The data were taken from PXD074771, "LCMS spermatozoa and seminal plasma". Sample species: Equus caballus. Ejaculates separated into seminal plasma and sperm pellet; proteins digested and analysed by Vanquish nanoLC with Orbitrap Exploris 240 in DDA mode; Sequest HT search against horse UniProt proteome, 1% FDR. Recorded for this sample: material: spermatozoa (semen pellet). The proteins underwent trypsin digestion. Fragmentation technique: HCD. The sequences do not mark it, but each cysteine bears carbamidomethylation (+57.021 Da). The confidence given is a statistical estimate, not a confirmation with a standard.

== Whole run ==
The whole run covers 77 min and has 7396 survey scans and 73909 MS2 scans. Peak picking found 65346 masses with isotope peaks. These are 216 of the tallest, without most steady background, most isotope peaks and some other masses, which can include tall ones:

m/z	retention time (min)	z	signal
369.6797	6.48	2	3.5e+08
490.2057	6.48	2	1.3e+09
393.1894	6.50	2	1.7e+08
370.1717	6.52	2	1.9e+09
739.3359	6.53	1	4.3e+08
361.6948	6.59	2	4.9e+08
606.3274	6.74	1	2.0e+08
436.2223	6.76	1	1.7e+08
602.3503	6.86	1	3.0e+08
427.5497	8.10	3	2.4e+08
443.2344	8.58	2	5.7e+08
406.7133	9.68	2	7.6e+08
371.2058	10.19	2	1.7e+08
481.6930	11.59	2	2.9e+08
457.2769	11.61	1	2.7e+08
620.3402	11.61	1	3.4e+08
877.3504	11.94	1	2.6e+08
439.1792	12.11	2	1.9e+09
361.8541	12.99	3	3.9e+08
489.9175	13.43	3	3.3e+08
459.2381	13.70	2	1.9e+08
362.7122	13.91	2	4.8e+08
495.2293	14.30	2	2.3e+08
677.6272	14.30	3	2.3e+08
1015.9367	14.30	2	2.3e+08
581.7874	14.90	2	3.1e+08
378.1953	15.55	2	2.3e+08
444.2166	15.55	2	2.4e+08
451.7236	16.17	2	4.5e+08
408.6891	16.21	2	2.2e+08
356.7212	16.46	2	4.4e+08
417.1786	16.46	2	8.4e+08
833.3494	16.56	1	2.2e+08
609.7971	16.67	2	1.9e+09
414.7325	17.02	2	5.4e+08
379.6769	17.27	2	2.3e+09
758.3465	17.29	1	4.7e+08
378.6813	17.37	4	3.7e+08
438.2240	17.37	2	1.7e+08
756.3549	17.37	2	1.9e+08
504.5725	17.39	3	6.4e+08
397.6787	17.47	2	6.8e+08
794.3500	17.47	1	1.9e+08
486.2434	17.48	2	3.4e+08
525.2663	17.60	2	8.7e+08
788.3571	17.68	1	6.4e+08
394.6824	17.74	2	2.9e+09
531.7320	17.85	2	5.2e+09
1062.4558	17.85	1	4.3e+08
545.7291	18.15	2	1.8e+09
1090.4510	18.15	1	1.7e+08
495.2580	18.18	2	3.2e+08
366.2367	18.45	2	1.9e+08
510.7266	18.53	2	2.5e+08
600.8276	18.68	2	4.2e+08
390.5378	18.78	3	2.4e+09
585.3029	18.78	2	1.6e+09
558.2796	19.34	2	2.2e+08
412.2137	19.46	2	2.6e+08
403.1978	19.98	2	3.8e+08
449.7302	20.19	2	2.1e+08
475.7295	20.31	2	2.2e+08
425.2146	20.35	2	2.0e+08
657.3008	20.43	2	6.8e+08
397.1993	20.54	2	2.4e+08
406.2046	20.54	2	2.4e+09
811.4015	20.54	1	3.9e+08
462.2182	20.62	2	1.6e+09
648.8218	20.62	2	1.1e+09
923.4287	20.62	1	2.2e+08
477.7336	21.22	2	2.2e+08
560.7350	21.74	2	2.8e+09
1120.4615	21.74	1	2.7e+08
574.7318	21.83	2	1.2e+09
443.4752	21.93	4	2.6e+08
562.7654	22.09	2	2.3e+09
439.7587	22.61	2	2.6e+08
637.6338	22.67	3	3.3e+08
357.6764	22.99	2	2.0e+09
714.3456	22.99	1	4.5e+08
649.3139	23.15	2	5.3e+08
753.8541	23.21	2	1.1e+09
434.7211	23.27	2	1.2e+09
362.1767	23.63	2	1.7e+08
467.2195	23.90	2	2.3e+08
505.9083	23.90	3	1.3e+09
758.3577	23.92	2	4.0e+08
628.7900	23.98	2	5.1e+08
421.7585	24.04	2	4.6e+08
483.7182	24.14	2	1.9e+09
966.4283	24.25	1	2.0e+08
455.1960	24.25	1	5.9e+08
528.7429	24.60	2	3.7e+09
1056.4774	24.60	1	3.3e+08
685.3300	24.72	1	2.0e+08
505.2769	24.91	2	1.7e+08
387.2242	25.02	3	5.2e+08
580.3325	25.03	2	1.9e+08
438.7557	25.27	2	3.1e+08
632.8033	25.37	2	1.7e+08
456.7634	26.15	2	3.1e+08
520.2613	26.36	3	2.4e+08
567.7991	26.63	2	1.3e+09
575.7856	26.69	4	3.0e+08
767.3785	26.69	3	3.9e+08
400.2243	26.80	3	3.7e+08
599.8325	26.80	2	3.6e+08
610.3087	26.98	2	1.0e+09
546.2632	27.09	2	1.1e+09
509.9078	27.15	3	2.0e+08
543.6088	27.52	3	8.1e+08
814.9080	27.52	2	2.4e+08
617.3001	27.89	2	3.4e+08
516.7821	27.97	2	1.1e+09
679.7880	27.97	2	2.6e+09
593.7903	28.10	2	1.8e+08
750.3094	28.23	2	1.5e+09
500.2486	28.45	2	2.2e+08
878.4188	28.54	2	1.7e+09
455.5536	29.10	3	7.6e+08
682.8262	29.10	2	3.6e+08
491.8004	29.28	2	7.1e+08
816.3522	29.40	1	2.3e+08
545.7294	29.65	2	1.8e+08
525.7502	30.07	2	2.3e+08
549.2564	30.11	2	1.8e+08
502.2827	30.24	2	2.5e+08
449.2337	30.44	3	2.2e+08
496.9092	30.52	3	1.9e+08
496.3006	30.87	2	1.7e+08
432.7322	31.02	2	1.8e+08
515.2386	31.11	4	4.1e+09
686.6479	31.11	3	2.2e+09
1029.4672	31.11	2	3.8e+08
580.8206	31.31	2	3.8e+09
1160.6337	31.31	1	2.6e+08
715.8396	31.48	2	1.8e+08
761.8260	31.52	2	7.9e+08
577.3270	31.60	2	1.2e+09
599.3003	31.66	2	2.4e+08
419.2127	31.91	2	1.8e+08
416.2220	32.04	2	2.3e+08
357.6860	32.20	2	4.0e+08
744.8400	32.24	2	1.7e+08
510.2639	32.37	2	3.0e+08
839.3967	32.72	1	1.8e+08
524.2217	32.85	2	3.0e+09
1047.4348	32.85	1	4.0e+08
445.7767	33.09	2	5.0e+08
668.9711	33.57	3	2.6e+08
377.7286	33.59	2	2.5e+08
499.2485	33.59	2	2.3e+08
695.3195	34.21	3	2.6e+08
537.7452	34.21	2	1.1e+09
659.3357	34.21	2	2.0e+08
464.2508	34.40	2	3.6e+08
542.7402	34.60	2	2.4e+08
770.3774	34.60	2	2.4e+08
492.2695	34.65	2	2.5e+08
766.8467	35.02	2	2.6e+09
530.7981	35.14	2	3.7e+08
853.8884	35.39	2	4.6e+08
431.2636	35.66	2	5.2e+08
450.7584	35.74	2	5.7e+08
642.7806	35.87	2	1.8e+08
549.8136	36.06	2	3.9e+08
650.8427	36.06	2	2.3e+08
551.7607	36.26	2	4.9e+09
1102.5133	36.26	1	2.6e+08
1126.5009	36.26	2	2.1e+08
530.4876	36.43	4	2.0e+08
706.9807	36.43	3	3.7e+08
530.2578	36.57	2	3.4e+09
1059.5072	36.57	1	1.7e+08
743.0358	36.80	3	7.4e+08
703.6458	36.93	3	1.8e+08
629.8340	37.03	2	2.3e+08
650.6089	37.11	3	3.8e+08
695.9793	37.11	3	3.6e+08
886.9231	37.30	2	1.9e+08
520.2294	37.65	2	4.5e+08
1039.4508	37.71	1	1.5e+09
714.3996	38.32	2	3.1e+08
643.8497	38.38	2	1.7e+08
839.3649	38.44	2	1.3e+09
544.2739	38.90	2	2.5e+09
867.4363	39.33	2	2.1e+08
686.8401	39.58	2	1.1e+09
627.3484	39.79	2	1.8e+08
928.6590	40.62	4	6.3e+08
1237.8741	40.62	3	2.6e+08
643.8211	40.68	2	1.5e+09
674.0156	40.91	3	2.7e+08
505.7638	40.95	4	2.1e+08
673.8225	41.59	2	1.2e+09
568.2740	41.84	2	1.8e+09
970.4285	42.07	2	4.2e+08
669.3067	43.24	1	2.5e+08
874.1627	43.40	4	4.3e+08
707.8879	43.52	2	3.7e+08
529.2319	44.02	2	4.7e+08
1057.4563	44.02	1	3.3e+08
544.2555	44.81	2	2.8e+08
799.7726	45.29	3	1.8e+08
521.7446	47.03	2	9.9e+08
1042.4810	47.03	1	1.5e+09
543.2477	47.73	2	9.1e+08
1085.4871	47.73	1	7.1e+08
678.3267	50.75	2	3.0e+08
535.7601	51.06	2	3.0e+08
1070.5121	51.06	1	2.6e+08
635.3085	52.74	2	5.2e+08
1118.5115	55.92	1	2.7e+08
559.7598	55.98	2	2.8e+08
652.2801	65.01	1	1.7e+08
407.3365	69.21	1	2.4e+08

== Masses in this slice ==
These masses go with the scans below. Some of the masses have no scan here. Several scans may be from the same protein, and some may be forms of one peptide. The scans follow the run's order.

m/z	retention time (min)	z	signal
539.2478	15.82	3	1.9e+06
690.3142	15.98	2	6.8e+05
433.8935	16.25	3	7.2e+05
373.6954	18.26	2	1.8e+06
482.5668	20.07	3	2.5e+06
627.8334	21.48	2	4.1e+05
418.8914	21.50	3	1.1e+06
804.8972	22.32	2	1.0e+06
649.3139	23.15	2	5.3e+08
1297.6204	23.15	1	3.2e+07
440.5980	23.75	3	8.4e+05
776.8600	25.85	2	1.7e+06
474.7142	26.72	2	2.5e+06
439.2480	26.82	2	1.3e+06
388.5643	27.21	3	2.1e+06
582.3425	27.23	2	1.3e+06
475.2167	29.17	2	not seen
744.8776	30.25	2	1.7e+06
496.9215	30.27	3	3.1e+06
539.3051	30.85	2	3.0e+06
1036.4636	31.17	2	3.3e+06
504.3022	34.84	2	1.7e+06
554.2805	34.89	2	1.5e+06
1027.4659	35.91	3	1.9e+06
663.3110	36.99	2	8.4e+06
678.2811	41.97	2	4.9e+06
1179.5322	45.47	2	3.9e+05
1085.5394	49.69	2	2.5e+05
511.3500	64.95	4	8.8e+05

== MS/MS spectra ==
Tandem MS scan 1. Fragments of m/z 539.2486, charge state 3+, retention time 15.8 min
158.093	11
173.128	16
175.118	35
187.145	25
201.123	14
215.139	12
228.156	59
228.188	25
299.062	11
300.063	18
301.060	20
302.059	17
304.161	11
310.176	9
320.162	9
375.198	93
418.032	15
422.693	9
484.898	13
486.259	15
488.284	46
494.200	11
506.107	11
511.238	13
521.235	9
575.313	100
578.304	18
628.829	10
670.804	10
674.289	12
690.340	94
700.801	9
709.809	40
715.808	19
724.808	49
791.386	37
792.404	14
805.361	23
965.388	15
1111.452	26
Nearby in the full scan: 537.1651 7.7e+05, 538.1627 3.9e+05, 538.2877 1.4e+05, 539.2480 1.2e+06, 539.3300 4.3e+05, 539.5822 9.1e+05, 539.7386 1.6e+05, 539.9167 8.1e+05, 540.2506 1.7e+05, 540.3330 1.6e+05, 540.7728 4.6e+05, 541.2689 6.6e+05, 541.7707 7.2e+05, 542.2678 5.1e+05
Best candidate: unassigned

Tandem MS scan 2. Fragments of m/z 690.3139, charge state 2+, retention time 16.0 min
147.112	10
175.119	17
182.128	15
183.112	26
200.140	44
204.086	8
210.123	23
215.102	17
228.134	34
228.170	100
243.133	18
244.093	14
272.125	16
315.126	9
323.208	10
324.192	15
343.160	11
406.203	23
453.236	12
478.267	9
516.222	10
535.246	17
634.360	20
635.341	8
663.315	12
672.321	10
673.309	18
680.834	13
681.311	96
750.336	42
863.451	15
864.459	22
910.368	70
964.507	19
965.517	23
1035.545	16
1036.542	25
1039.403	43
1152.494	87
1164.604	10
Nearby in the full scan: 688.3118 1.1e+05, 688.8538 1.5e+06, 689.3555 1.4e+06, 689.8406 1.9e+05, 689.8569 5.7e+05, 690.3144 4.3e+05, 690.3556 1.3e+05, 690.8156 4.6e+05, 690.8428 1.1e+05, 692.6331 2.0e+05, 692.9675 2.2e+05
Best candidate: QVLECSQEGSSR, very strong
Source protein: ATP-dependent (S)-NAD(P)H-hydrate dehydratase (NAXD, A0A9L0TIJ1)
Identified fragments:
147.112	10	?
175.119	17	y1
182.128	15	?
183.112	26	?
200.140	44	a2
204.086	8	?
210.123	23	b2-H2O
215.102	17	?
228.134	34	b2
228.170	100	?
243.133	18	int(LE)
244.093	14	?
272.125	16	?
315.126	9	?
323.208	10	b3-H2O
324.192	15	b3-NH3
343.160	11	?
406.203	23	y4
453.236	12	b4-NH3
478.267	9	?
516.222	10	?
535.246	17	y5
634.360	20	?
635.341	8	?
663.315	12	?
672.321	10	?
673.309	18	?
680.834	13	?
681.311	96	precursor-H2O^2
750.336	42	y7
863.451	15	?
864.459	22	?
910.368	70	y8
964.507	19	?
965.517	23	?
1035.545	16	?
1036.542	25	?
1039.403	43	y9
1152.494	87	y10
1164.604	10	?

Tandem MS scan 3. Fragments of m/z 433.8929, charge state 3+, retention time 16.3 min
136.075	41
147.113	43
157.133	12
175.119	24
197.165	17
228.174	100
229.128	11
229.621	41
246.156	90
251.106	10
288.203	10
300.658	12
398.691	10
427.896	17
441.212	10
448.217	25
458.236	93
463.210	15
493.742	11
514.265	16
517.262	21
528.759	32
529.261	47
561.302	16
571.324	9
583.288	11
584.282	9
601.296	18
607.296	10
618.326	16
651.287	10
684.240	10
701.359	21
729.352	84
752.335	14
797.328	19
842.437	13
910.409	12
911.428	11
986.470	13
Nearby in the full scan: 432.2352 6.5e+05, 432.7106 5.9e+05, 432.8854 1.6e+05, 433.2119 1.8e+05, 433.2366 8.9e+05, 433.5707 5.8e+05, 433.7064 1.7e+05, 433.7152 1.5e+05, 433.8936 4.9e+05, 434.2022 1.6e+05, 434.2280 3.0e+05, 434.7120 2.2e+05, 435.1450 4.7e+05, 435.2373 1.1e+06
Best candidate: VREESQLPDAR, very strong
Source protein: A-kinase anchoring protein 12 (AKAP12, A0A3Q2H659)
Identified fragments:
136.075	41	?
147.113	43	?
157.133	12	?
175.119	24	y1
197.165	17	?
228.174	100	?
229.128	11	y2-NH3
229.621	41	y4^2
246.156	90	y2
251.106	10	?
288.203	10	?
300.658	12	?
398.691	10	?
427.896	17	?
441.212	10	y4-NH3
448.217	25	?
458.236	93	y4
463.210	15	?
493.742	11	?
514.265	16	b4
517.262	21	?
528.759	32	?
529.261	47	?
561.302	16	?
571.324	9	y5
583.288	11	b5-H2O
584.282	9	?
601.296	18	b5
607.296	10	?
618.326	16	?
651.287	10	?
684.240	10	?
701.359	21	a6
729.352	84	b6
752.335	14	?
797.328	19	?
842.437	13	b7
910.409	12	?
911.428	11	?
986.470	13	?

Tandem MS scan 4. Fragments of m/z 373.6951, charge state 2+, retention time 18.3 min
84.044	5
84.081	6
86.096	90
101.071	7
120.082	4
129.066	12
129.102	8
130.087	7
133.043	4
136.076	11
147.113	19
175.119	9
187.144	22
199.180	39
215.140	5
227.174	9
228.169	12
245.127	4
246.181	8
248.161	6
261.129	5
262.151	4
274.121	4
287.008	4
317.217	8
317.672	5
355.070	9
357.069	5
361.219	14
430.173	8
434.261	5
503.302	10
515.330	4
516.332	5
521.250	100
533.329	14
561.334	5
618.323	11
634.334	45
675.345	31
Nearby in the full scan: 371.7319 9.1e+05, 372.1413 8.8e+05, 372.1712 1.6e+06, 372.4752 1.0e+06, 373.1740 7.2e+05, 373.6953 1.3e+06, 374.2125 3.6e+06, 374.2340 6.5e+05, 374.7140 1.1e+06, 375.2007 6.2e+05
Best candidate: AGDWAVK, very strong
Source protein: Isoaspartyl peptidase/L-asparaginase (ASRGL1, F6R089)
Identified fragments:
84.044	5	?
84.081	6	imm K-NH3
86.096	90	?
101.071	7	a2
120.082	4	?
129.066	12	b2
129.102	8	y1-H2O
130.087	7	y1-NH3
133.043	4	?
136.076	11	?
147.113	19	y1
175.119	9	?
187.144	22	?
199.180	39	?
215.140	5	?
227.174	9	?
228.169	12	y2-H2O
245.127	4	?
246.181	8	y2
248.161	6	?
261.129	5	?
262.151	4	?
274.121	4	?
287.008	4	?
317.217	8	y3
317.672	5	?
355.070	9	?
357.069	5	?
361.219	14	?
430.173	8	b4
434.261	5	?
503.302	10	y4
515.330	4	?
516.332	5	?
521.250	100	?
533.329	14	?
561.334	5	?
618.323	11	y5
634.334	45	?
675.345	31	y6

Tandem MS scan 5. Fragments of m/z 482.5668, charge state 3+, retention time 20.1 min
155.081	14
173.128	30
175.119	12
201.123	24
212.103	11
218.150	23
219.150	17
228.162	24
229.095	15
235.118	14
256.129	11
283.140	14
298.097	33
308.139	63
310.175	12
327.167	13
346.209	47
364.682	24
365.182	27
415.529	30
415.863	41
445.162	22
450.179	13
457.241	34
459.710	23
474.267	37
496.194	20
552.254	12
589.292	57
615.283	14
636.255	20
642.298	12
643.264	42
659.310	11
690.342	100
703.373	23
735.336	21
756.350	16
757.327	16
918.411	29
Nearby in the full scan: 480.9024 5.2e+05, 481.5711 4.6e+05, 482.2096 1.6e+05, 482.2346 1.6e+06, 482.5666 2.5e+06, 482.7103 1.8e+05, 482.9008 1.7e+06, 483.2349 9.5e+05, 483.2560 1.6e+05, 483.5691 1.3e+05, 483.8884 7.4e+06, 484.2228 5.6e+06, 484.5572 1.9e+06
Best candidate: TPHCFLTDQGAAK, very strong
Source protein: Isoaspartyl peptidase/L-asparaginase (ASRGL1, F6R089)
Identified fragments:
155.081	14	?
173.128	30	?
175.119	12	?
201.123	24	y2-NH3
212.103	11	?
218.150	23	y2
219.150	17	?
228.162	24	?
229.095	15	?
235.118	14	int(PH)
256.129	11	?
283.140	14	?
298.097	33	int(HC)
308.139	63	?
310.175	12	?
327.167	13	?
346.209	47	y4
364.682	24	?
365.182	27	?
415.529	30	?
415.863	41	?
445.162	22	int(HCF)
450.179	13	?
457.241	34	y5-NH3
459.710	23	?
474.267	37	y5
496.194	20	b4
552.254	12	?
589.292	57	y6
615.283	14	?
636.255	20	?
642.298	12	?
643.264	42	b5
659.310	11	?
690.342	100	y7
703.373	23	?
735.336	21	?
756.350	16	b6
757.327	16	?
918.411	29	?

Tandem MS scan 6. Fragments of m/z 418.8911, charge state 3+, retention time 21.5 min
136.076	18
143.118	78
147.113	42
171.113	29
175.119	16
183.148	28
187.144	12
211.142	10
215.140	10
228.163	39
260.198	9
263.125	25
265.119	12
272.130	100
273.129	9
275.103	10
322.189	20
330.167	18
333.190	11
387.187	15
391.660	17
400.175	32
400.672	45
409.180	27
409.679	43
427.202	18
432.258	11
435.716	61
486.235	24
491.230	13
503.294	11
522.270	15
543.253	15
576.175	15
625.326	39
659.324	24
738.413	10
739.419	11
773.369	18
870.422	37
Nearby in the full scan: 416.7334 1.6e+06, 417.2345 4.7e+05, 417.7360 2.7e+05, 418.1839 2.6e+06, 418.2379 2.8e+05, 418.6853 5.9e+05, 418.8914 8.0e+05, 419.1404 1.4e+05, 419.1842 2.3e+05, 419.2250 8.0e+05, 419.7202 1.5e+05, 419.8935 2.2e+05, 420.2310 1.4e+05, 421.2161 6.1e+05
Best candidate: AVLTPNHAEFR, very strong
Source protein: ATP-dependent (S)-NAD(P)H-hydrate dehydratase (NAXD, A0A9L0TIJ1)
Identified fragments:
136.076	18	?
143.118	78	a2
147.113	42	?
171.113	29	b2
175.119	16	y1
183.148	28	?
187.144	12	?
211.142	10	?
215.140	10	?
228.163	39	?
260.198	9	?
263.125	25	?
265.119	12	?
272.130	100	?
273.129	9	?
275.103	10	?
322.189	20	y2
330.167	18	y5^2
333.190	11	?
387.187	15	y6^2
391.660	17	?
400.175	32	?
400.672	45	?
409.180	27	?
409.679	43	?
427.202	18	y7-NH3^2
432.258	11	?
435.716	61	y7^2
486.235	24	y8^2
491.230	13	?
503.294	11	?
522.270	15	y4
543.253	15	?
576.175	15	?
625.326	39	?
659.324	24	y5
738.413	10	?
739.419	11	?
773.369	18	y6
870.422	37	y7

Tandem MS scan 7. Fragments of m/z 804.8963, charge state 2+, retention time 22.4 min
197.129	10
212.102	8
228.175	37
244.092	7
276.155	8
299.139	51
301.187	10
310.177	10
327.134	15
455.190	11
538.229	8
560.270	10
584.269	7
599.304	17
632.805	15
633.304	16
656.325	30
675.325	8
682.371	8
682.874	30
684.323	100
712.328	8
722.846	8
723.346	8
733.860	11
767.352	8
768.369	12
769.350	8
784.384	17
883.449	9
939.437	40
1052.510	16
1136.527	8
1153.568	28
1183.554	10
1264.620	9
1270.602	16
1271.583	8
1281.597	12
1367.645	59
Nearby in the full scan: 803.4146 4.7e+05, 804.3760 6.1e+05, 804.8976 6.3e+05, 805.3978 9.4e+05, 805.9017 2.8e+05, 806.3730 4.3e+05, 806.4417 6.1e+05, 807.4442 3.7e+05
Best candidate: AAVPSGDQVQGPPEEK, very strong
Source protein: A-kinase anchoring protein 12 (AKAP12, A0A3Q2H659)
Identified fragments:
197.129	10	int(VP)
212.102	8	?
228.175	37	?
244.092	7	int(DQ)
276.155	8	y2
299.139	51	?
301.187	10	?
310.177	10	?
327.134	15	?
455.190	11	?
538.229	8	?
560.270	10	?
584.269	7	int(PSGDQV)
599.304	17	y5
632.805	15	?
633.304	16	?
656.325	30	y6
675.325	8	y13-H2O^2
682.371	8	?
682.874	30	?
684.323	100	y13^2
712.328	8	?
722.846	8	?
723.346	8	?
733.860	11	y14^2
767.352	8	y7-NH3
768.369	12	?
769.350	8	?
784.384	17	y7
883.449	9	y8
939.437	40	?
1052.510	16	?
1136.527	8	?
1153.568	28	?
1183.554	10	y11
1264.620	9	?
1270.602	16	y12
1271.583	8	?
1281.597	12	?
1367.645	59	y13

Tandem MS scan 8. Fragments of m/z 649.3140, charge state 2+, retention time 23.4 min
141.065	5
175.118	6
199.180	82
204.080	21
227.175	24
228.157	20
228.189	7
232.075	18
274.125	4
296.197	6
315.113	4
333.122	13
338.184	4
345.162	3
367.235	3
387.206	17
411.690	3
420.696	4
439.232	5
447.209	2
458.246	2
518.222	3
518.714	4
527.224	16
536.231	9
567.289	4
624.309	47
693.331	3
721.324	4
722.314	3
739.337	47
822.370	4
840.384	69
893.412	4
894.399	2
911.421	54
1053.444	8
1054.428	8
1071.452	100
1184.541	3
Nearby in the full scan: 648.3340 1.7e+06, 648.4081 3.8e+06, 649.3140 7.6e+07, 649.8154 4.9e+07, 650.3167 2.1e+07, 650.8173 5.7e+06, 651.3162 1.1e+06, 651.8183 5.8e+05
Best candidate: LCLAYGGSDVSR, very strong
Source protein: Actin-related protein 8 (ACTR8, F7A090)
Identified fragments:
141.065	5	?
175.118	6	y1
199.180	82	?
204.080	21	?
227.175	24	?
228.157	20	?
228.189	7	?
232.075	18	?
274.125	4	b2
296.197	6	?
315.113	4	?
333.122	13	?
338.184	4	?
345.162	3	int(CLA)
367.235	3	?
387.206	17	b3
411.690	3	y8-H2O^2
420.696	4	y8^2
439.232	5	?
447.209	2	y9-H2O^2
458.246	2	b4
518.222	3	?
518.714	4	?
527.224	16	?
536.231	9	?
567.289	4	?
624.309	47	?
693.331	3	?
721.324	4	?
722.314	3	?
739.337	47	?
822.370	4	b8
840.384	69	y8
893.412	4	y9-H2O
894.399	2	y9-NH3
911.421	54	y9
1053.444	8	?
1054.428	8	?
1071.452	100	?
1184.541	3	y11

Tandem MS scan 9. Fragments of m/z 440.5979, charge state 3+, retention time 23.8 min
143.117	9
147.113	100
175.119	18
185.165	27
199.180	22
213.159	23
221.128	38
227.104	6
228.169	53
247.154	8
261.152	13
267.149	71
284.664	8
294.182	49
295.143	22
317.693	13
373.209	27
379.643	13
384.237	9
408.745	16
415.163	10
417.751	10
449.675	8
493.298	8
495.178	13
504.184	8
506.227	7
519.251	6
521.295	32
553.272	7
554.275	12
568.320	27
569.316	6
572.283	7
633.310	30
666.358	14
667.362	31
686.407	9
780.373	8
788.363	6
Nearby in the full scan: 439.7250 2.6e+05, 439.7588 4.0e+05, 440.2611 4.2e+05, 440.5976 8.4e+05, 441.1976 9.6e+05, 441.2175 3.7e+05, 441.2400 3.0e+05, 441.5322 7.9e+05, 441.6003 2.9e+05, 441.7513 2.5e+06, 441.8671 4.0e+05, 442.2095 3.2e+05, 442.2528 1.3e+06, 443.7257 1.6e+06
Best candidate: RLNHLLSIPEK, very strong
Source protein: C1GALT1 specific chaperone 1 (C1GALT1C1, F6WX44)
Identified fragments:
143.117	9	?
147.113	100	y1
175.119	18	?
185.165	27	?
199.180	22	?
213.159	23	?
221.128	38	?
227.104	6	?
228.169	53	?
247.154	8	?
261.152	13	b4^2
267.149	71	?
284.664	8	?
294.182	49	?
295.143	22	?
317.693	13	b5^2
373.209	27	y3
379.643	13	?
384.237	9	b3
408.745	16	b7-H2O^2
415.163	10	?
417.751	10	b7^2
449.675	8	?
493.298	8	a4
495.178	13	?
504.184	8	?
506.227	7	?
519.251	6	?
521.295	32	b4
553.272	7	?
554.275	12	?
568.320	27	?
569.316	6	?
572.283	7	?
633.310	30	?
666.358	14	?
667.362	31	?
686.407	9	y6
780.373	8	?
788.363	6	?

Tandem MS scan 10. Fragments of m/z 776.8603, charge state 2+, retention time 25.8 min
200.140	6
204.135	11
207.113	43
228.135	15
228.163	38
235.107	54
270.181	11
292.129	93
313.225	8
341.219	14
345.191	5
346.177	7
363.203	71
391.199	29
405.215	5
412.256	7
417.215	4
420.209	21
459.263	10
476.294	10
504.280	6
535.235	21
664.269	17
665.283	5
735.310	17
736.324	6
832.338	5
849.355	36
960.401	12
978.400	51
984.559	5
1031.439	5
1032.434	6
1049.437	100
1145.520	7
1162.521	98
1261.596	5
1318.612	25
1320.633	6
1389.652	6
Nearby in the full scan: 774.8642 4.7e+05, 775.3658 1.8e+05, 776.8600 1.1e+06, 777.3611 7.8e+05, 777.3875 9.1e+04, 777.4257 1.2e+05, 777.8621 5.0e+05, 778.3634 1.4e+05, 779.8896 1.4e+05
Best candidate: YAGVLAENAEDSEGK, very strong
Source protein: C1GALT1 specific chaperone 1 (C1GALT1C1, F6WX44)
Identified fragments:
200.140	6	?
204.135	11	y2
207.113	43	a2
228.135	15	int(AGV)
228.163	38	?
235.107	54	b2
270.181	11	int(GVL)
292.129	93	b3
313.225	8	?
341.219	14	int(AGVL)
345.191	5	?
346.177	7	?
363.203	71	a4
391.199	29	b4
405.215	5	?
412.256	7	?
417.215	4	?
420.209	21	y4
459.263	10	?
476.294	10	?
504.280	6	b5
535.235	21	y5
664.269	17	?
665.283	5	?
735.310	17	y7
736.324	6	?
832.338	5	y8-NH3
849.355	36	y8
960.401	12	y9-H2O
978.400	51	y9
984.559	5	?
1031.439	5	y10-H2O
1032.434	6	y10-H2O iso1
1049.437	100	y10
1145.520	7	?
1162.521	98	y11
1261.596	5	y12
1318.612	25	y13
1320.633	6	?
1389.652	6	y14

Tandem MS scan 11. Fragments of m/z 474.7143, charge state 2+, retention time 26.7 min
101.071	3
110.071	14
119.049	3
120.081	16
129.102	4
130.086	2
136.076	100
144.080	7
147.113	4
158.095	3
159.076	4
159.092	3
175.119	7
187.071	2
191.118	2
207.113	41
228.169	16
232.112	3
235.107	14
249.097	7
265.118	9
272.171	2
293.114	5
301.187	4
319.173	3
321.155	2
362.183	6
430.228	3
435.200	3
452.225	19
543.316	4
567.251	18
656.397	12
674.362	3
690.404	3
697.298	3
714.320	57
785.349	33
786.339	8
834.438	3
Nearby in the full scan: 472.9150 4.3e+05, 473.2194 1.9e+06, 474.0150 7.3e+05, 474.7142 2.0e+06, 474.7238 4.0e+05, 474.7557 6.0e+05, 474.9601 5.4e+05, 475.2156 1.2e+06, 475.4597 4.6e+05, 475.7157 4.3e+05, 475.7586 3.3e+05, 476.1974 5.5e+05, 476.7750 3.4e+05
Best candidate: YAFDNYR, very strong
Source protein: C1GALT1 specific chaperone 1 (C1GALT1C1, F6WX44)
Identified fragments:
101.071	3	?
110.071	14	?
119.049	3	?
120.081	16	imm F
129.102	4	?
130.086	2	?
136.076	100	imm Y
144.080	7	?
147.113	4	?
158.095	3	?
159.076	4	?
159.092	3	?
175.119	7	y1
187.071	2	?
191.118	2	?
207.113	41	a2
228.169	16	?
232.112	3	?
235.107	14	b2
249.097	7	?
265.118	9	?
272.171	2	?
293.114	5	?
301.187	4	?
319.173	3	?
321.155	2	y2-NH3
362.183	6	?
430.228	3	?
435.200	3	y3-NH3
452.225	19	y3
543.316	4	?
567.251	18	y4
656.397	12	?
674.362	3	?
690.404	3	?
697.298	3	y5-NH3
714.320	57	y5
785.349	33	y6
786.339	8	?
834.438	3	?

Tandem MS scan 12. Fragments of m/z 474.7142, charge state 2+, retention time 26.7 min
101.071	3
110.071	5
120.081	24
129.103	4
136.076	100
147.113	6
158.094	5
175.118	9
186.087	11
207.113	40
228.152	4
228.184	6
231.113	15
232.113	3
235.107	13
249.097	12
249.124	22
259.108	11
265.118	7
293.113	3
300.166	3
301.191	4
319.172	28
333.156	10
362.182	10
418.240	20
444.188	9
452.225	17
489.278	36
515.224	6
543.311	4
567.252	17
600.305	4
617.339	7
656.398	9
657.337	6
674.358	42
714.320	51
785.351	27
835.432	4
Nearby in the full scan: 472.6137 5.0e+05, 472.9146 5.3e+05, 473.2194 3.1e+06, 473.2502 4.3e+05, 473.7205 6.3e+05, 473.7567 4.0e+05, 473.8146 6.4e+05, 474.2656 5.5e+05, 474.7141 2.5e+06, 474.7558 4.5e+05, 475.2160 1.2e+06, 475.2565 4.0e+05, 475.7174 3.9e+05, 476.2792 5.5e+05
The same precursor as scan 11 and at about the same time. Shared peaks include scan 11's b2, y1, y3, y4, y5 and y6.
Best candidate: YAFDNYR, very strong
Source protein: C1GALT1 specific chaperone 1 (C1GALT1C1, F6WX44)
Identified fragments:
101.071	3	?
110.071	5	?
120.081	24	imm F
129.103	4	?
136.076	100	imm Y
147.113	6	?
158.094	5	y1-NH3
175.118	9	y1
186.087	11	?
207.113	40	a2
228.152	4	?
228.184	6	?
231.113	15	?
232.113	3	?
235.107	13	b2
249.097	12	?
249.124	22	?
259.108	11	?
265.118	7	?
293.113	3	?
300.166	3	?
301.191	4	?
319.172	28	?
333.156	10	?
362.182	10	?
418.240	20	?
444.188	9	?
452.225	17	y3
489.278	36	?
515.224	6	?
543.311	4	?
567.252	17	y4
600.305	4	?
617.339	7	?
656.398	9	?
657.337	6	?
674.358	42	?
714.320	51	y5
785.351	27	y6
835.432	4	?

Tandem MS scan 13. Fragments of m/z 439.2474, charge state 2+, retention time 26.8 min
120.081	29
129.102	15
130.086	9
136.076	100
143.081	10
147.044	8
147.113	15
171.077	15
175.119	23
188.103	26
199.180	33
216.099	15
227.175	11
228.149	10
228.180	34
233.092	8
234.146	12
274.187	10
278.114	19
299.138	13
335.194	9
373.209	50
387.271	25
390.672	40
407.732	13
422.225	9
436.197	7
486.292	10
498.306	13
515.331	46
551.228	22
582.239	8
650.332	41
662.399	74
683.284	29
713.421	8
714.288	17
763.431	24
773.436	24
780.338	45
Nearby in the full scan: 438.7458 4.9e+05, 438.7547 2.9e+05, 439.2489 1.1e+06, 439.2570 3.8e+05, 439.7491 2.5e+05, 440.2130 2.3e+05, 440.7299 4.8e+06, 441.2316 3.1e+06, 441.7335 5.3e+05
Best candidate: NTFQLVR, strong
Source protein: ATP-dependent (S)-NAD(P)H-hydrate dehydratase (NAXD, A0A9L0TIJ1)
Identified fragments:
120.081	29	imm F
129.102	15	?
130.086	9	?
136.076	100	?
143.081	10	?
147.044	8	?
147.113	15	?
171.077	15	?
175.119	23	y1
188.103	26	a2
199.180	33	?
216.099	15	b2
227.175	11	?
228.149	10	?
228.180	34	?
233.092	8	?
234.146	12	?
274.187	10	y2
278.114	19	?
299.138	13	?
335.194	9	?
373.209	50	?
387.271	25	y3
390.672	40	?
407.732	13	?
422.225	9	?
436.197	7	?
486.292	10	?
498.306	13	y4-NH3
515.331	46	y4
551.228	22	?
582.239	8	?
650.332	41	?
662.399	74	y5
683.284	29	?
713.421	8	?
714.288	17	?
763.431	24	?
773.436	24	?
780.338	45	?

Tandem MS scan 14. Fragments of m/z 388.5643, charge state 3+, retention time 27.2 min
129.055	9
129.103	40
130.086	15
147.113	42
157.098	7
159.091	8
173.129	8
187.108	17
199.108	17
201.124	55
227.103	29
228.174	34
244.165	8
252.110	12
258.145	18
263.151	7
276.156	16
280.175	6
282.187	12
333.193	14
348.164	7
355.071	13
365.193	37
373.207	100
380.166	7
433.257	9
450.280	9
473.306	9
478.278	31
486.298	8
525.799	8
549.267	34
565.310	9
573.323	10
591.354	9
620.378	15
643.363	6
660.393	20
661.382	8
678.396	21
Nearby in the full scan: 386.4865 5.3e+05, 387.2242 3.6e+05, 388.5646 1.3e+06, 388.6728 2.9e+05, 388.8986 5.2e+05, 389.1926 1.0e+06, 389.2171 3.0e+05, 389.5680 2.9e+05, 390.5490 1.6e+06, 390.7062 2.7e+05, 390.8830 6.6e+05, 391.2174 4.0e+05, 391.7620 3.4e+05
Compared with scan 9, the neutral mass is about 156.10 Da lighter. Shared peaks include that scan's y1 and y3. Moved by the same mass: scan 9's b4 to 365.193 (b3 here).
Best candidate: LNHLLSIPEK, very strong
Source protein: C1GALT1 specific chaperone 1 (C1GALT1C1, F6WX44)
Identified fragments:
129.055	9	?
129.103	40	y1-H2O
130.086	15	y1-NH3
147.113	42	y1
157.098	7	?
159.091	8	?
173.129	8	int(LS-CO)
187.108	17	y3^2
199.108	17	int(PE-CO)
201.124	55	int(LS)
227.103	29	int(PE)
228.174	34	?
244.165	8	?
252.110	12	int(NH)
258.145	18	y2-H2O
263.151	7	?
276.156	16	y2
280.175	6	?
282.187	12	?
333.193	14	?
348.164	7	b3-NH3
355.071	13	?
365.193	37	b3
373.207	100	y3
380.166	7	?
433.257	9	?
450.280	9	a4
473.306	9	?
478.278	31	b4
486.298	8	y4
525.799	8	y9^2
549.267	34	?
565.310	9	?
573.323	10	y5
591.354	9	b5
620.378	15	?
643.363	6	?
660.393	20	?
661.382	8	?
678.396	21	b6

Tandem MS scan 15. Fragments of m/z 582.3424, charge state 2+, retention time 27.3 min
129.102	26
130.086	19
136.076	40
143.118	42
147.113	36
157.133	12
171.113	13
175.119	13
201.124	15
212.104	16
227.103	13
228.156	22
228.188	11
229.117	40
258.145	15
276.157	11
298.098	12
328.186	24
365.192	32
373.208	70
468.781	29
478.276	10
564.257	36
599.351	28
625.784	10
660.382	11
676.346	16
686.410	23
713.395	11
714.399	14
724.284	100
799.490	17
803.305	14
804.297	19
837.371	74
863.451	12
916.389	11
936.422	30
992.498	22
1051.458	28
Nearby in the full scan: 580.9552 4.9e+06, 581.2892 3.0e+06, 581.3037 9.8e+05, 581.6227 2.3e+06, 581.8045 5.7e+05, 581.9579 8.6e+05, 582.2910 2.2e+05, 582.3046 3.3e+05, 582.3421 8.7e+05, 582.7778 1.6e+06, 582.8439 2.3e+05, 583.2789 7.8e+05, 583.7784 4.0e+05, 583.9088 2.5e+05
The same neutral mass as scan 14, at another charge and at about the same time. Recurring here: scan 14's b3, b4, y1, y2 and y3.
Best candidate: LNHLLSIPEK, very strong
Source protein: C1GALT1 specific chaperone 1 (C1GALT1C1, F6WX44)
Identified fragments:
129.102	26	y1-H2O
130.086	19	y1-NH3
136.076	40	?
143.118	42	?
147.113	36	y1
157.133	12	?
171.113	13	?
175.119	13	?
201.124	15	?
212.104	16	?
227.103	13	?
228.156	22	?
228.188	11	?
229.117	40	?
258.145	15	y2-H2O
276.157	11	y2
298.098	12	?
328.186	24	?
365.192	32	b3
373.208	70	y3
468.781	29	y8^2
478.276	10	b4
564.257	36	?
599.351	28	?
625.784	10	?
660.382	11	b6-H2O
676.346	16	?
686.410	23	y6
713.395	11	?
714.399	14	?
724.284	100	?
799.490	17	y7
803.305	14	?
804.297	19	?
837.371	74	?
863.451	12	?
916.389	11	?
936.422	30	?
992.498	22	?
1051.458	28	?
Likely interfering peptide: LDVLCTQCR (2+, m/z 582.78): 175.119 [y1]; 229.117 [b2]; 328.186 [b3]; 564.257 [y4]; 724.284 [y5]; 837.371 [y6]; 1051.458 [y8]

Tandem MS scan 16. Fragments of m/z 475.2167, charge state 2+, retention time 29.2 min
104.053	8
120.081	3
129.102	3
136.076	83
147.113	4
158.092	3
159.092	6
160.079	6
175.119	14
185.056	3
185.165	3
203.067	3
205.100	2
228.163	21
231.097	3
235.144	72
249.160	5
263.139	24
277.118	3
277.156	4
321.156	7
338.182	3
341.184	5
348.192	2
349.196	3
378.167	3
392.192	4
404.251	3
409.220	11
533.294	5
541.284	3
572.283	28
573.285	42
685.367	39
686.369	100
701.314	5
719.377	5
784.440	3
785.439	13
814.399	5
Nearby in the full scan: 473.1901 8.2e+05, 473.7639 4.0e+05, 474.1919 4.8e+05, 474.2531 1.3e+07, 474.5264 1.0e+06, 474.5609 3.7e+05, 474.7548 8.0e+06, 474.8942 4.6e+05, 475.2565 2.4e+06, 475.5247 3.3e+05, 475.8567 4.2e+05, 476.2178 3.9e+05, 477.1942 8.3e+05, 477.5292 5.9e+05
Best candidate: DDWESGLK, moderate
Source protein: Ferritin (F6ULS5), if the peptide is right
Identified fragments:
104.053	8	?
120.081	3	?
129.102	3	y1-H2O
136.076	83	?
147.113	4	y1
158.092	3	?
159.092	6	imm W
160.079	6	?
175.119	14	?
185.056	3	?
185.165	3	?
203.067	3	a2
205.100	2	?
228.163	21	?
231.097	3	?
235.144	72	?
249.160	5	?
263.139	24	?
277.118	3	?
277.156	4	?
321.156	7	?
338.182	3	?
341.184	5	?
348.192	2	?
349.196	3	?
378.167	3	?
392.192	4	?
404.251	3	y4
409.220	11	?
533.294	5	y5
541.284	3	?
572.283	28	?
573.285	42	?
685.367	39	?
686.369	100	?
701.314	5	?
719.377	5	y6
784.440	3	?
785.439	13	?
814.399	5	?
Likely interfering peptide: YVIYAYR (2+, m/z 474.25): 175.119 [y1]; 263.139 [b2]; 338.182 [y2]; 409.220 [y3]; 572.283 [y4]; 685.367 [y5]; 784.440 [y6]

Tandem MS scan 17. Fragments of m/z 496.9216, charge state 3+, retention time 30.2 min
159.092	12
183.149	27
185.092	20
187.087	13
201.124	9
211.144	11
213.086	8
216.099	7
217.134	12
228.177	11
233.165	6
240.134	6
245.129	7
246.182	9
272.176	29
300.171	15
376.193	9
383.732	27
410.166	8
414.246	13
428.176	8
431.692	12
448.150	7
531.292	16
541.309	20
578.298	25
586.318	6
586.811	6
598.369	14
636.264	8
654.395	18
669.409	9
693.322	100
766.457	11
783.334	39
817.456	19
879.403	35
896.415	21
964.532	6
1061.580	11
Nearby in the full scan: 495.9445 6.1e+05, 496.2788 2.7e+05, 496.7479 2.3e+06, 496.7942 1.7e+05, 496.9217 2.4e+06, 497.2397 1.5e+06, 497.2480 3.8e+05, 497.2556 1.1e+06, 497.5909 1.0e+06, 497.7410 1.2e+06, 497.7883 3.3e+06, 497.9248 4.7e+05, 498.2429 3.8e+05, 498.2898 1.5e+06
Best candidate: DPSQPFYLGHTVK, very strong
Source protein: C1GALT1 specific chaperone 1 (C1GALT1C1, F6WX44)
Identified fragments:
159.092	12	?
183.149	27	?
185.092	20	a2
187.087	13	?
201.124	9	?
211.144	11	?
213.086	8	b2
216.099	7	?
217.134	12	?
228.177	11	?
233.165	6	?
240.134	6	?
245.129	7	?
246.182	9	y2
272.176	29	?
300.171	15	?
376.193	9	?
383.732	27	?
410.166	8	b4-H2O
414.246	13	?
428.176	8	b4
431.692	12	?
448.150	7	?
531.292	16	y9^2
541.309	20	y5
578.298	25	int(PFYLG)
586.318	6	y10-H2O^2
586.811	6	y10-NH3^2
598.369	14	?
636.264	8	?
654.395	18	y6
669.409	9	?
693.322	100	?
766.457	11	?
783.334	39	?
817.456	19	y7
879.403	35	?
896.415	21	?
964.532	6	y8
1061.580	11	y9
Likely interfering peptide: DIPAALPAAR (2+, m/z 497.79): 414.246 [y4]; 598.369 [y6]; 669.409 [y7]; 766.457 [y8]

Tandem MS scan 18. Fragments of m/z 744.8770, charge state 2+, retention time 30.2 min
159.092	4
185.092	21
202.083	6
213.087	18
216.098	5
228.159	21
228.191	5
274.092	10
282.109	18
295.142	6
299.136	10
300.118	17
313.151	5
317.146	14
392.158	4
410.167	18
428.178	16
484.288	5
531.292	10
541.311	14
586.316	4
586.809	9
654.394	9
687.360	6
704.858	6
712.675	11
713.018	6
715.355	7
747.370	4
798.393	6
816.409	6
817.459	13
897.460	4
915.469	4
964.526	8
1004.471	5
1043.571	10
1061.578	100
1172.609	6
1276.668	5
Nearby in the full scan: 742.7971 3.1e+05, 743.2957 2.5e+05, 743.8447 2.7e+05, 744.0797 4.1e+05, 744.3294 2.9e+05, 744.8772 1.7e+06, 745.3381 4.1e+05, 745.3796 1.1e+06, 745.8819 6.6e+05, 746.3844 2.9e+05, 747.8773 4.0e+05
Same neutral mass as scan 17, in a different charge state and at about the same time. The peaks in common include that scan's b2, b4, y5, y6, y7, y8, y9 and y9^2.
Best candidate: DPSQPFYLGHTVK, very strong
Source protein: C1GALT1 specific chaperone 1 (C1GALT1C1, F6WX44)
Identified fragments:
159.092	4	?
185.092	21	a2
202.083	6	?
213.087	18	b2
216.098	5	int(SQ)
228.159	21	?
228.191	5	?
274.092	10	?
282.109	18	b3-H2O
295.142	6	int(PSQ-H2O)
299.136	10	?
300.118	17	b3
313.151	5	int(PSQ)
317.146	14	?
392.158	4	?
410.167	18	b4-H2O
428.178	16	b4
484.288	5	y4
531.292	10	y9^2
541.311	14	y5
586.316	4	y10-H2O^2
586.809	9	y10-NH3^2
654.394	9	y6
687.360	6	y12^2
704.858	6	?
712.675	11	?
713.018	6	?
715.355	7	int(PFYLGH)
747.370	4	?
798.393	6	?
816.409	6	?
817.459	13	y7
897.460	4	?
915.469	4	?
964.526	8	y8
1004.471	5	?
1043.571	10	y9-H2O
1061.578	100	y9
1172.609	6	y10-NH3
1276.668	5	y11

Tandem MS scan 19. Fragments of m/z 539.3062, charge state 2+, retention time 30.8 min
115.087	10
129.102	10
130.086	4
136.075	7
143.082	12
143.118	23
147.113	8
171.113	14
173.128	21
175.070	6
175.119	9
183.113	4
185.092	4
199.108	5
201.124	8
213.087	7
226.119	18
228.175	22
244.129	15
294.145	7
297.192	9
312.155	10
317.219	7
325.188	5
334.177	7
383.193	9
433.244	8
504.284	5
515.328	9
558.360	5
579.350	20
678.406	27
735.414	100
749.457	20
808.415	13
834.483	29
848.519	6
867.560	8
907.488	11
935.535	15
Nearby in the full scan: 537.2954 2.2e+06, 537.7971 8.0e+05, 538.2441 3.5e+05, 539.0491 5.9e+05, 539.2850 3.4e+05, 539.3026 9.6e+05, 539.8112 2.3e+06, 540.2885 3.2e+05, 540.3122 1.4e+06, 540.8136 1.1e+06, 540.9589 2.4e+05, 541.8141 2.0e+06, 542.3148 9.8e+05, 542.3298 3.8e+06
Best candidate: AATVGYNILR, very strong
Source protein: Isoaspartyl peptidase/L-asparaginase (ASRGL1, F6R089)
Identified fragments:
115.087	10	a2
129.102	10	?
130.086	4	?
136.075	7	imm Y
143.082	12	b2
143.118	23	?
147.113	8	?
171.113	14	?
173.128	21	int(TV-CO)
175.070	6	?
175.119	9	y1
183.113	4	int(TV-H2O)
185.092	4	?
199.108	5	?
201.124	8	int(TV)
213.087	7	?
226.119	18	b3-H2O
228.175	22	?
244.129	15	b3
294.145	7	?
297.192	9	?
312.155	10	?
317.219	7	?
325.188	5	b4-H2O
334.177	7	?
383.193	9	?
433.244	8	?
504.284	5	int(YNIL)
515.328	9	y4
558.360	5	?
579.350	20	?
678.406	27	?
735.414	100	y6
749.457	20	?
808.415	13	?
834.483	29	y7
848.519	6	?
867.560	8	?
907.488	11	?
935.535	15	y8
Likely interfering peptide: ETVAVYVAVK (2+, m/z 539.81): 147.113 [y1]; 317.219 [y3]; 579.350 [y5]; 749.457 [y7]; 848.519 [y8]

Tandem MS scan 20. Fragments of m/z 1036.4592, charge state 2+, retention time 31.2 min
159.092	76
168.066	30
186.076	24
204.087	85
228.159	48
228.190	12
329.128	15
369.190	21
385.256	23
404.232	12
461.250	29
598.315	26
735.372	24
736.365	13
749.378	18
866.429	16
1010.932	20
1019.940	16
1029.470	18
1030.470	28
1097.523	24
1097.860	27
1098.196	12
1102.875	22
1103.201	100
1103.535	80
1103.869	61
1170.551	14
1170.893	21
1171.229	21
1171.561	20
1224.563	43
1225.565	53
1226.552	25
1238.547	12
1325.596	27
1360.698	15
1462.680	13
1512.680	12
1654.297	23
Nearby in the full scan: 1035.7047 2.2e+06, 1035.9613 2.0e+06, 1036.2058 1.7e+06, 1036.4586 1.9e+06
Best candidate: no reliable match

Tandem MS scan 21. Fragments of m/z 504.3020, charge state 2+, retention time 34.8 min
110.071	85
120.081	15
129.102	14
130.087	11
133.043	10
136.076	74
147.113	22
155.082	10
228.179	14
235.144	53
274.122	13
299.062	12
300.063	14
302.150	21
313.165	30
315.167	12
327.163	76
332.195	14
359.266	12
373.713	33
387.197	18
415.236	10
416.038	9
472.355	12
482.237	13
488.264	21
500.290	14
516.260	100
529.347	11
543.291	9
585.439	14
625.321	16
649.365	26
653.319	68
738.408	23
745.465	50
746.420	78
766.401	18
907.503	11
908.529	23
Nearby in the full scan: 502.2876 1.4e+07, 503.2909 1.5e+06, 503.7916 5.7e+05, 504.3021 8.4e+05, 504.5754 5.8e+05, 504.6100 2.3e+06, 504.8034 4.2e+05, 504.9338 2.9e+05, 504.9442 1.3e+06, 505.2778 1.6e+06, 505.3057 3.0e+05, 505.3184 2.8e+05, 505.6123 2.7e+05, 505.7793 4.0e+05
Best candidate: VYCIILVK, very strong
Source protein: C1GALT1 specific chaperone 1 (C1GALT1C1, F6WX44)
Identified fragments:
110.071	85	?
120.081	15	?
129.102	14	y1-H2O
130.087	11	y1-NH3
133.043	10	imm C(cam)
136.076	74	imm Y
147.113	22	y1
155.082	10	?
228.179	14	?
235.144	53	a2
274.122	13	?
299.062	12	?
300.063	14	?
302.150	21	?
313.165	30	?
315.167	12	?
327.163	76	?
332.195	14	?
359.266	12	y3
373.713	33	?
387.197	18	?
415.236	10	?
416.038	9	?
472.355	12	y4
482.237	13	?
488.264	21	?
500.290	14	int(CIIL)
516.260	100	?
529.347	11	?
543.291	9	?
585.439	14	y5
625.321	16	?
649.365	26	?
653.319	68	?
738.408	23	?
745.465	50	y6
746.420	78	?
766.401	18	?
907.503	11	?
908.529	23	y7

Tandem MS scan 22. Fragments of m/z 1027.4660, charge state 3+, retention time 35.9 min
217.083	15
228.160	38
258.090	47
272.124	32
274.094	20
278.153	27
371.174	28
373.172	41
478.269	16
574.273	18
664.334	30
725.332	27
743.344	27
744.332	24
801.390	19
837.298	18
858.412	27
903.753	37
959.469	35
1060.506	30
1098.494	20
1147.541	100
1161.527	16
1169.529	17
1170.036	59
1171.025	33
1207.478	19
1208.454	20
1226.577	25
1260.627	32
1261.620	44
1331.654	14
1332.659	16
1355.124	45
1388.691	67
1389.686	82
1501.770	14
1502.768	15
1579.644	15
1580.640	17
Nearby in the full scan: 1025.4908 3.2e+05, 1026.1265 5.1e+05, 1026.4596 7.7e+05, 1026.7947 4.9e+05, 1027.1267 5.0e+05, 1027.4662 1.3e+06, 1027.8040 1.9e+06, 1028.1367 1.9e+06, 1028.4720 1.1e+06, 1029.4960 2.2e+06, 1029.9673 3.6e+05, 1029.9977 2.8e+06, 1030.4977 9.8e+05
Best candidate: VGDTPCIGSGGYADNDIGAISTTGHGESIMK, very strong
Source protein: Isoaspartyl peptidase/L-asparaginase (ASRGL1, F6R089)
Identified fragments:
217.083	15	int(DT)
228.160	38	?
258.090	47	int(PC)
272.124	32	b3
274.094	20	?
278.153	27	y2
371.174	28	int(PCI)
373.172	41	b4
478.269	16	y4
574.273	18	y11^2
664.334	30	y6
725.332	27	b7-H2O
743.344	27	b7
744.332	24	?
801.390	19	y7
837.298	18	?
858.412	27	y8
903.753	37	?
959.469	35	y9
1060.506	30	y10
1098.494	20	?
1147.541	100	y11
1161.527	16	?
1169.529	17	y24^2
1170.036	59	?
1171.025	33	?
1207.478	19	?
1208.454	20	?
1226.577	25	?
1260.627	32	y12
1261.620	44	y12 iso1
1331.654	14	y13
1332.659	16	y13 iso1
1355.124	45	?
1388.691	67	y14
1389.686	82	y14 iso1
1501.770	14	y15
1502.768	15	y15 iso1
1579.644	15	b16
1580.640	17	b16 iso1

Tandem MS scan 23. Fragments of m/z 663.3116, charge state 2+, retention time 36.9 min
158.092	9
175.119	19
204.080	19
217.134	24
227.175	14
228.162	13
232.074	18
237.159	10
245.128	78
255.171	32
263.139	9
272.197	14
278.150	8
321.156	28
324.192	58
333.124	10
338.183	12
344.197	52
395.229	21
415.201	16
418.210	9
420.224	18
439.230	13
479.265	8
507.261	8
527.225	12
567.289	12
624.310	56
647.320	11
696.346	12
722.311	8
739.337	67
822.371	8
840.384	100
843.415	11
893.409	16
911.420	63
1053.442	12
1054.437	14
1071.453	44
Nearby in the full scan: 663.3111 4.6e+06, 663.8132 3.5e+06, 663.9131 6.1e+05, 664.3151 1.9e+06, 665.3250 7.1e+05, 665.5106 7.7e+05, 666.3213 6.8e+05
Best candidate: (+27.99)-LLCAYGGSDVSR, very weak / (+27.99)-LCLAYGGSDVSR, very weak
The peaks leave doubt about the order of one residue pair.
Identified fragments (best match):
158.092	9	y1-NH3
175.119	19	y1
204.080	19	int(CA-CO)
217.134	24	?
227.175	14	a2
228.162	13	?
232.074	18	int(CA)
237.159	10	b2-H2O
245.128	78	?
255.171	32	b2
263.139	9	?
272.197	14	?
278.150	8	?
321.156	28	?
324.192	58	?
333.124	10	?
338.183	12	?
344.197	52	?
395.229	21	?
415.201	16	b3
418.210	9	?
420.224	18	?
439.230	13	?
479.265	8	?
507.261	8	?
527.225	12	y10-H2O^2
567.289	12	?
624.310	56	?
647.320	11	?
696.346	12	?
722.311	8	?
739.337	67	?
822.371	8	y8-H2O
840.384	100	y8
843.415	11	?
893.409	16	y9-H2O
911.420	63	y9
1053.442	12	y10-H2O
1054.437	14	y10-H2O iso1
1071.453	44	y10

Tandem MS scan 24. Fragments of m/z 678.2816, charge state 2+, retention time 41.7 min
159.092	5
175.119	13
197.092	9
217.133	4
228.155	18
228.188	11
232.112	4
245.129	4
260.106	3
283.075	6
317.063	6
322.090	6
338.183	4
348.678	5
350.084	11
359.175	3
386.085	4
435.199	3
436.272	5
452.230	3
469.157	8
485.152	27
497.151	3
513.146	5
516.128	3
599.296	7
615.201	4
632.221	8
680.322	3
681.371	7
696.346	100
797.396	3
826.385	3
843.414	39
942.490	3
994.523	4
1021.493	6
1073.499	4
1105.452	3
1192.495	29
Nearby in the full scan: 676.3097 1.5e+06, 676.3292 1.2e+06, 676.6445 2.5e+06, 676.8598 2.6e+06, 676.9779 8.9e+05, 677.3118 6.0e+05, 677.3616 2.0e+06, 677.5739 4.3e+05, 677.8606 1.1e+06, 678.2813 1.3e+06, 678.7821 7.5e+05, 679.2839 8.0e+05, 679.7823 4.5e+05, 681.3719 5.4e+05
Best candidate: unknown

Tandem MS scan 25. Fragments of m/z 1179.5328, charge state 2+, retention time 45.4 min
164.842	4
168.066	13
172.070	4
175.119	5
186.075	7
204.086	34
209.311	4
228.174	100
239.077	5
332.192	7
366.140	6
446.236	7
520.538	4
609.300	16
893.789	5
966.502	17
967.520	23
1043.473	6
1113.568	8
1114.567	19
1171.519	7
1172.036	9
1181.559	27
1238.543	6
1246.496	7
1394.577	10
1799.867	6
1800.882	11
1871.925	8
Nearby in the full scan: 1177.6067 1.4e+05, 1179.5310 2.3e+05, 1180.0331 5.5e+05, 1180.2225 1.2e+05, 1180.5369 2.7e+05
Best candidate: no confident match

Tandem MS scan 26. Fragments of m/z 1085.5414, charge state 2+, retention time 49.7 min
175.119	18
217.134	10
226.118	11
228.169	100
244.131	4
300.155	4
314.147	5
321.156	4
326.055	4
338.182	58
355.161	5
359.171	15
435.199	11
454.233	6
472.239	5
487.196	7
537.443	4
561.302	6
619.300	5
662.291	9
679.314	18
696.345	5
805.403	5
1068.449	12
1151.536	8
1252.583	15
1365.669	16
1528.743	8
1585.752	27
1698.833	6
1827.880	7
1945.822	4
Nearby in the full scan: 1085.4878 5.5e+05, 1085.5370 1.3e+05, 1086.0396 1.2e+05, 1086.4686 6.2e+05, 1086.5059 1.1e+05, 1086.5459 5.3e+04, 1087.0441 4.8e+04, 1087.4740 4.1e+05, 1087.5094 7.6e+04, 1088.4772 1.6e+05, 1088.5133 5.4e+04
Best candidate: ATAVELGYLTAEQFDEWVK, very strong
Source protein: Fumarate hydratase, mitochondrial (FH, A0A9L0TAV2)
Identified fragments:
175.119	18	?
217.134	10	?
226.118	11	b3-H2O
228.169	100	y2-H2O
244.131	4	b3
300.155	4	int(AVE)
314.147	5	?
321.156	4	?
326.055	4	?
338.182	58	?
355.161	5	?
359.171	15	?
435.199	11	?
454.233	6	b5-H2O
472.239	5	b5
487.196	7	?
537.443	4	?
561.302	6	y4
619.300	5	?
662.291	9	?
679.314	18	?
696.345	5	?
805.403	5	b8
1068.449	12	?
1151.536	8	y9
1252.583	15	y10
1365.669	16	y11
1528.743	8	y12
1585.752	27	y13
1698.833	6	y14
1827.880	7	y15
1945.822	4	?

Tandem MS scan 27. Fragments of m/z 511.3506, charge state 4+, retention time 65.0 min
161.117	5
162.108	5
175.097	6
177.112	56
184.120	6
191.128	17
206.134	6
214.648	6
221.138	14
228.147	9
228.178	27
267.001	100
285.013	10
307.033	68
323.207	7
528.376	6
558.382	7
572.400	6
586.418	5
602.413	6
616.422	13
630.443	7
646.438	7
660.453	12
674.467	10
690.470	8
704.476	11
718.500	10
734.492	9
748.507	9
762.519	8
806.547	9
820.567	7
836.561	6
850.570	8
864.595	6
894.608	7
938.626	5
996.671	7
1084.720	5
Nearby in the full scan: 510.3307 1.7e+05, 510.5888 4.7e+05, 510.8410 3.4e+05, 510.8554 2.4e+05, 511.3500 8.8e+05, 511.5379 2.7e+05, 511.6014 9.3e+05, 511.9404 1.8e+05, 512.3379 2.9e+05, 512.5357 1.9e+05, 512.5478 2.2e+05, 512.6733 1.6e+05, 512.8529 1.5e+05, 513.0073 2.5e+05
Best candidate: no confident match

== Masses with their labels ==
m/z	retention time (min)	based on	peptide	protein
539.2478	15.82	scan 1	not assigned	-
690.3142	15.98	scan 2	QVLECSQEGSSR	NAXD
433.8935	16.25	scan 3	VREESQLPDAR	AKAP12
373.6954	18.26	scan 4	AGDWAVK	ASRGL1
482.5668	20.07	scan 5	TPHCFLTDQGAAK	ASRGL1
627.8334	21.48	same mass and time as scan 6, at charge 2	AVLTPNHAEFR	NAXD
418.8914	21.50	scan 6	AVLTPNHAEFR	NAXD
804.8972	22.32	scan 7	AAVPSGDQVQGPPEEK	AKAP12
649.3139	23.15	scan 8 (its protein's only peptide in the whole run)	LCLAYGGSDVSR	ACTR8 (rests on one peptide)
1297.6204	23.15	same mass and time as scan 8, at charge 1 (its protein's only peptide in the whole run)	LCLAYGGSDVSR	ACTR8 (rests on one peptide)
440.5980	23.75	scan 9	RLNHLLSIPEK	C1GALT1C1
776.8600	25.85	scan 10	YAGVLAENAEDSEGK	C1GALT1C1
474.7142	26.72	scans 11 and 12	YAFDNYR	C1GALT1C1
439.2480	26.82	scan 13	NTFQLVR	NAXD
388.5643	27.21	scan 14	LNHLLSIPEK	C1GALT1C1
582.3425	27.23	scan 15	LNHLLSIPEK	C1GALT1C1
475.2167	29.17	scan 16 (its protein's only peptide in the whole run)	DDWESGLK (uncertain)	Ferritin (F6ULS5), if the peptide is right (rests on one peptide)
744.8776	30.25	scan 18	DPSQPFYLGHTVK	C1GALT1C1
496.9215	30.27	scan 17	DPSQPFYLGHTVK	C1GALT1C1
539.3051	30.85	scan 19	AATVGYNILR	ASRGL1
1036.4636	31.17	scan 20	not assigned	-
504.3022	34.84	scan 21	VYCIILVK	C1GALT1C1
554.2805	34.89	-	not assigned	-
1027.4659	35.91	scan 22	VGDTPCIGSGGYADNDIGAISTTGHGESIMK	ASRGL1
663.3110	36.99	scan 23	(+27.99)-LLCAYGGSDVSR (only a guess)	-
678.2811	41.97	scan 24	not assigned	-
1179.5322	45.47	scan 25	not assigned	-
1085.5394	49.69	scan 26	ATAVELGYLTAEQFDEWVK	Fumarate hydratase, mitochondrial (A0A9L0TAV2)
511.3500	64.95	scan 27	not assigned	-

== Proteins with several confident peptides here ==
- Scans 2, 6 and 13: 3 peptides of ATP-dependent (S)-NAD(P)H-hydrate dehydratase (NAXD, A0A9L0TIJ1). These scans cover residues 76-82, 225-235 and 281-292 of its 371 residues.
- Scans 3 and 7: 2 peptides of A-kinase anchoring protein 12 (AKAP12, A0A3Q2H659). These scans cover residues 367-382 and 1011-1021 of its 1742 residues.
- Scans 4, 5, 19 and 22: 4 peptides of Isoaspartyl peptidase/L-asparaginase (ASRGL1, F6R089). These scans cover residues 30-39, 112-124, 197-227 and 271-277 of its 308 residues.
- Scans 9, 10, 11, 12, 14, 15, 17, 18 and 21: 6 peptides of C1GALT1 specific chaperone 1 (C1GALT1C1, F6WX44). These scans cover residues 76-83, 135-141, 169-181, 203-213 and 236-250 of its 325 residues.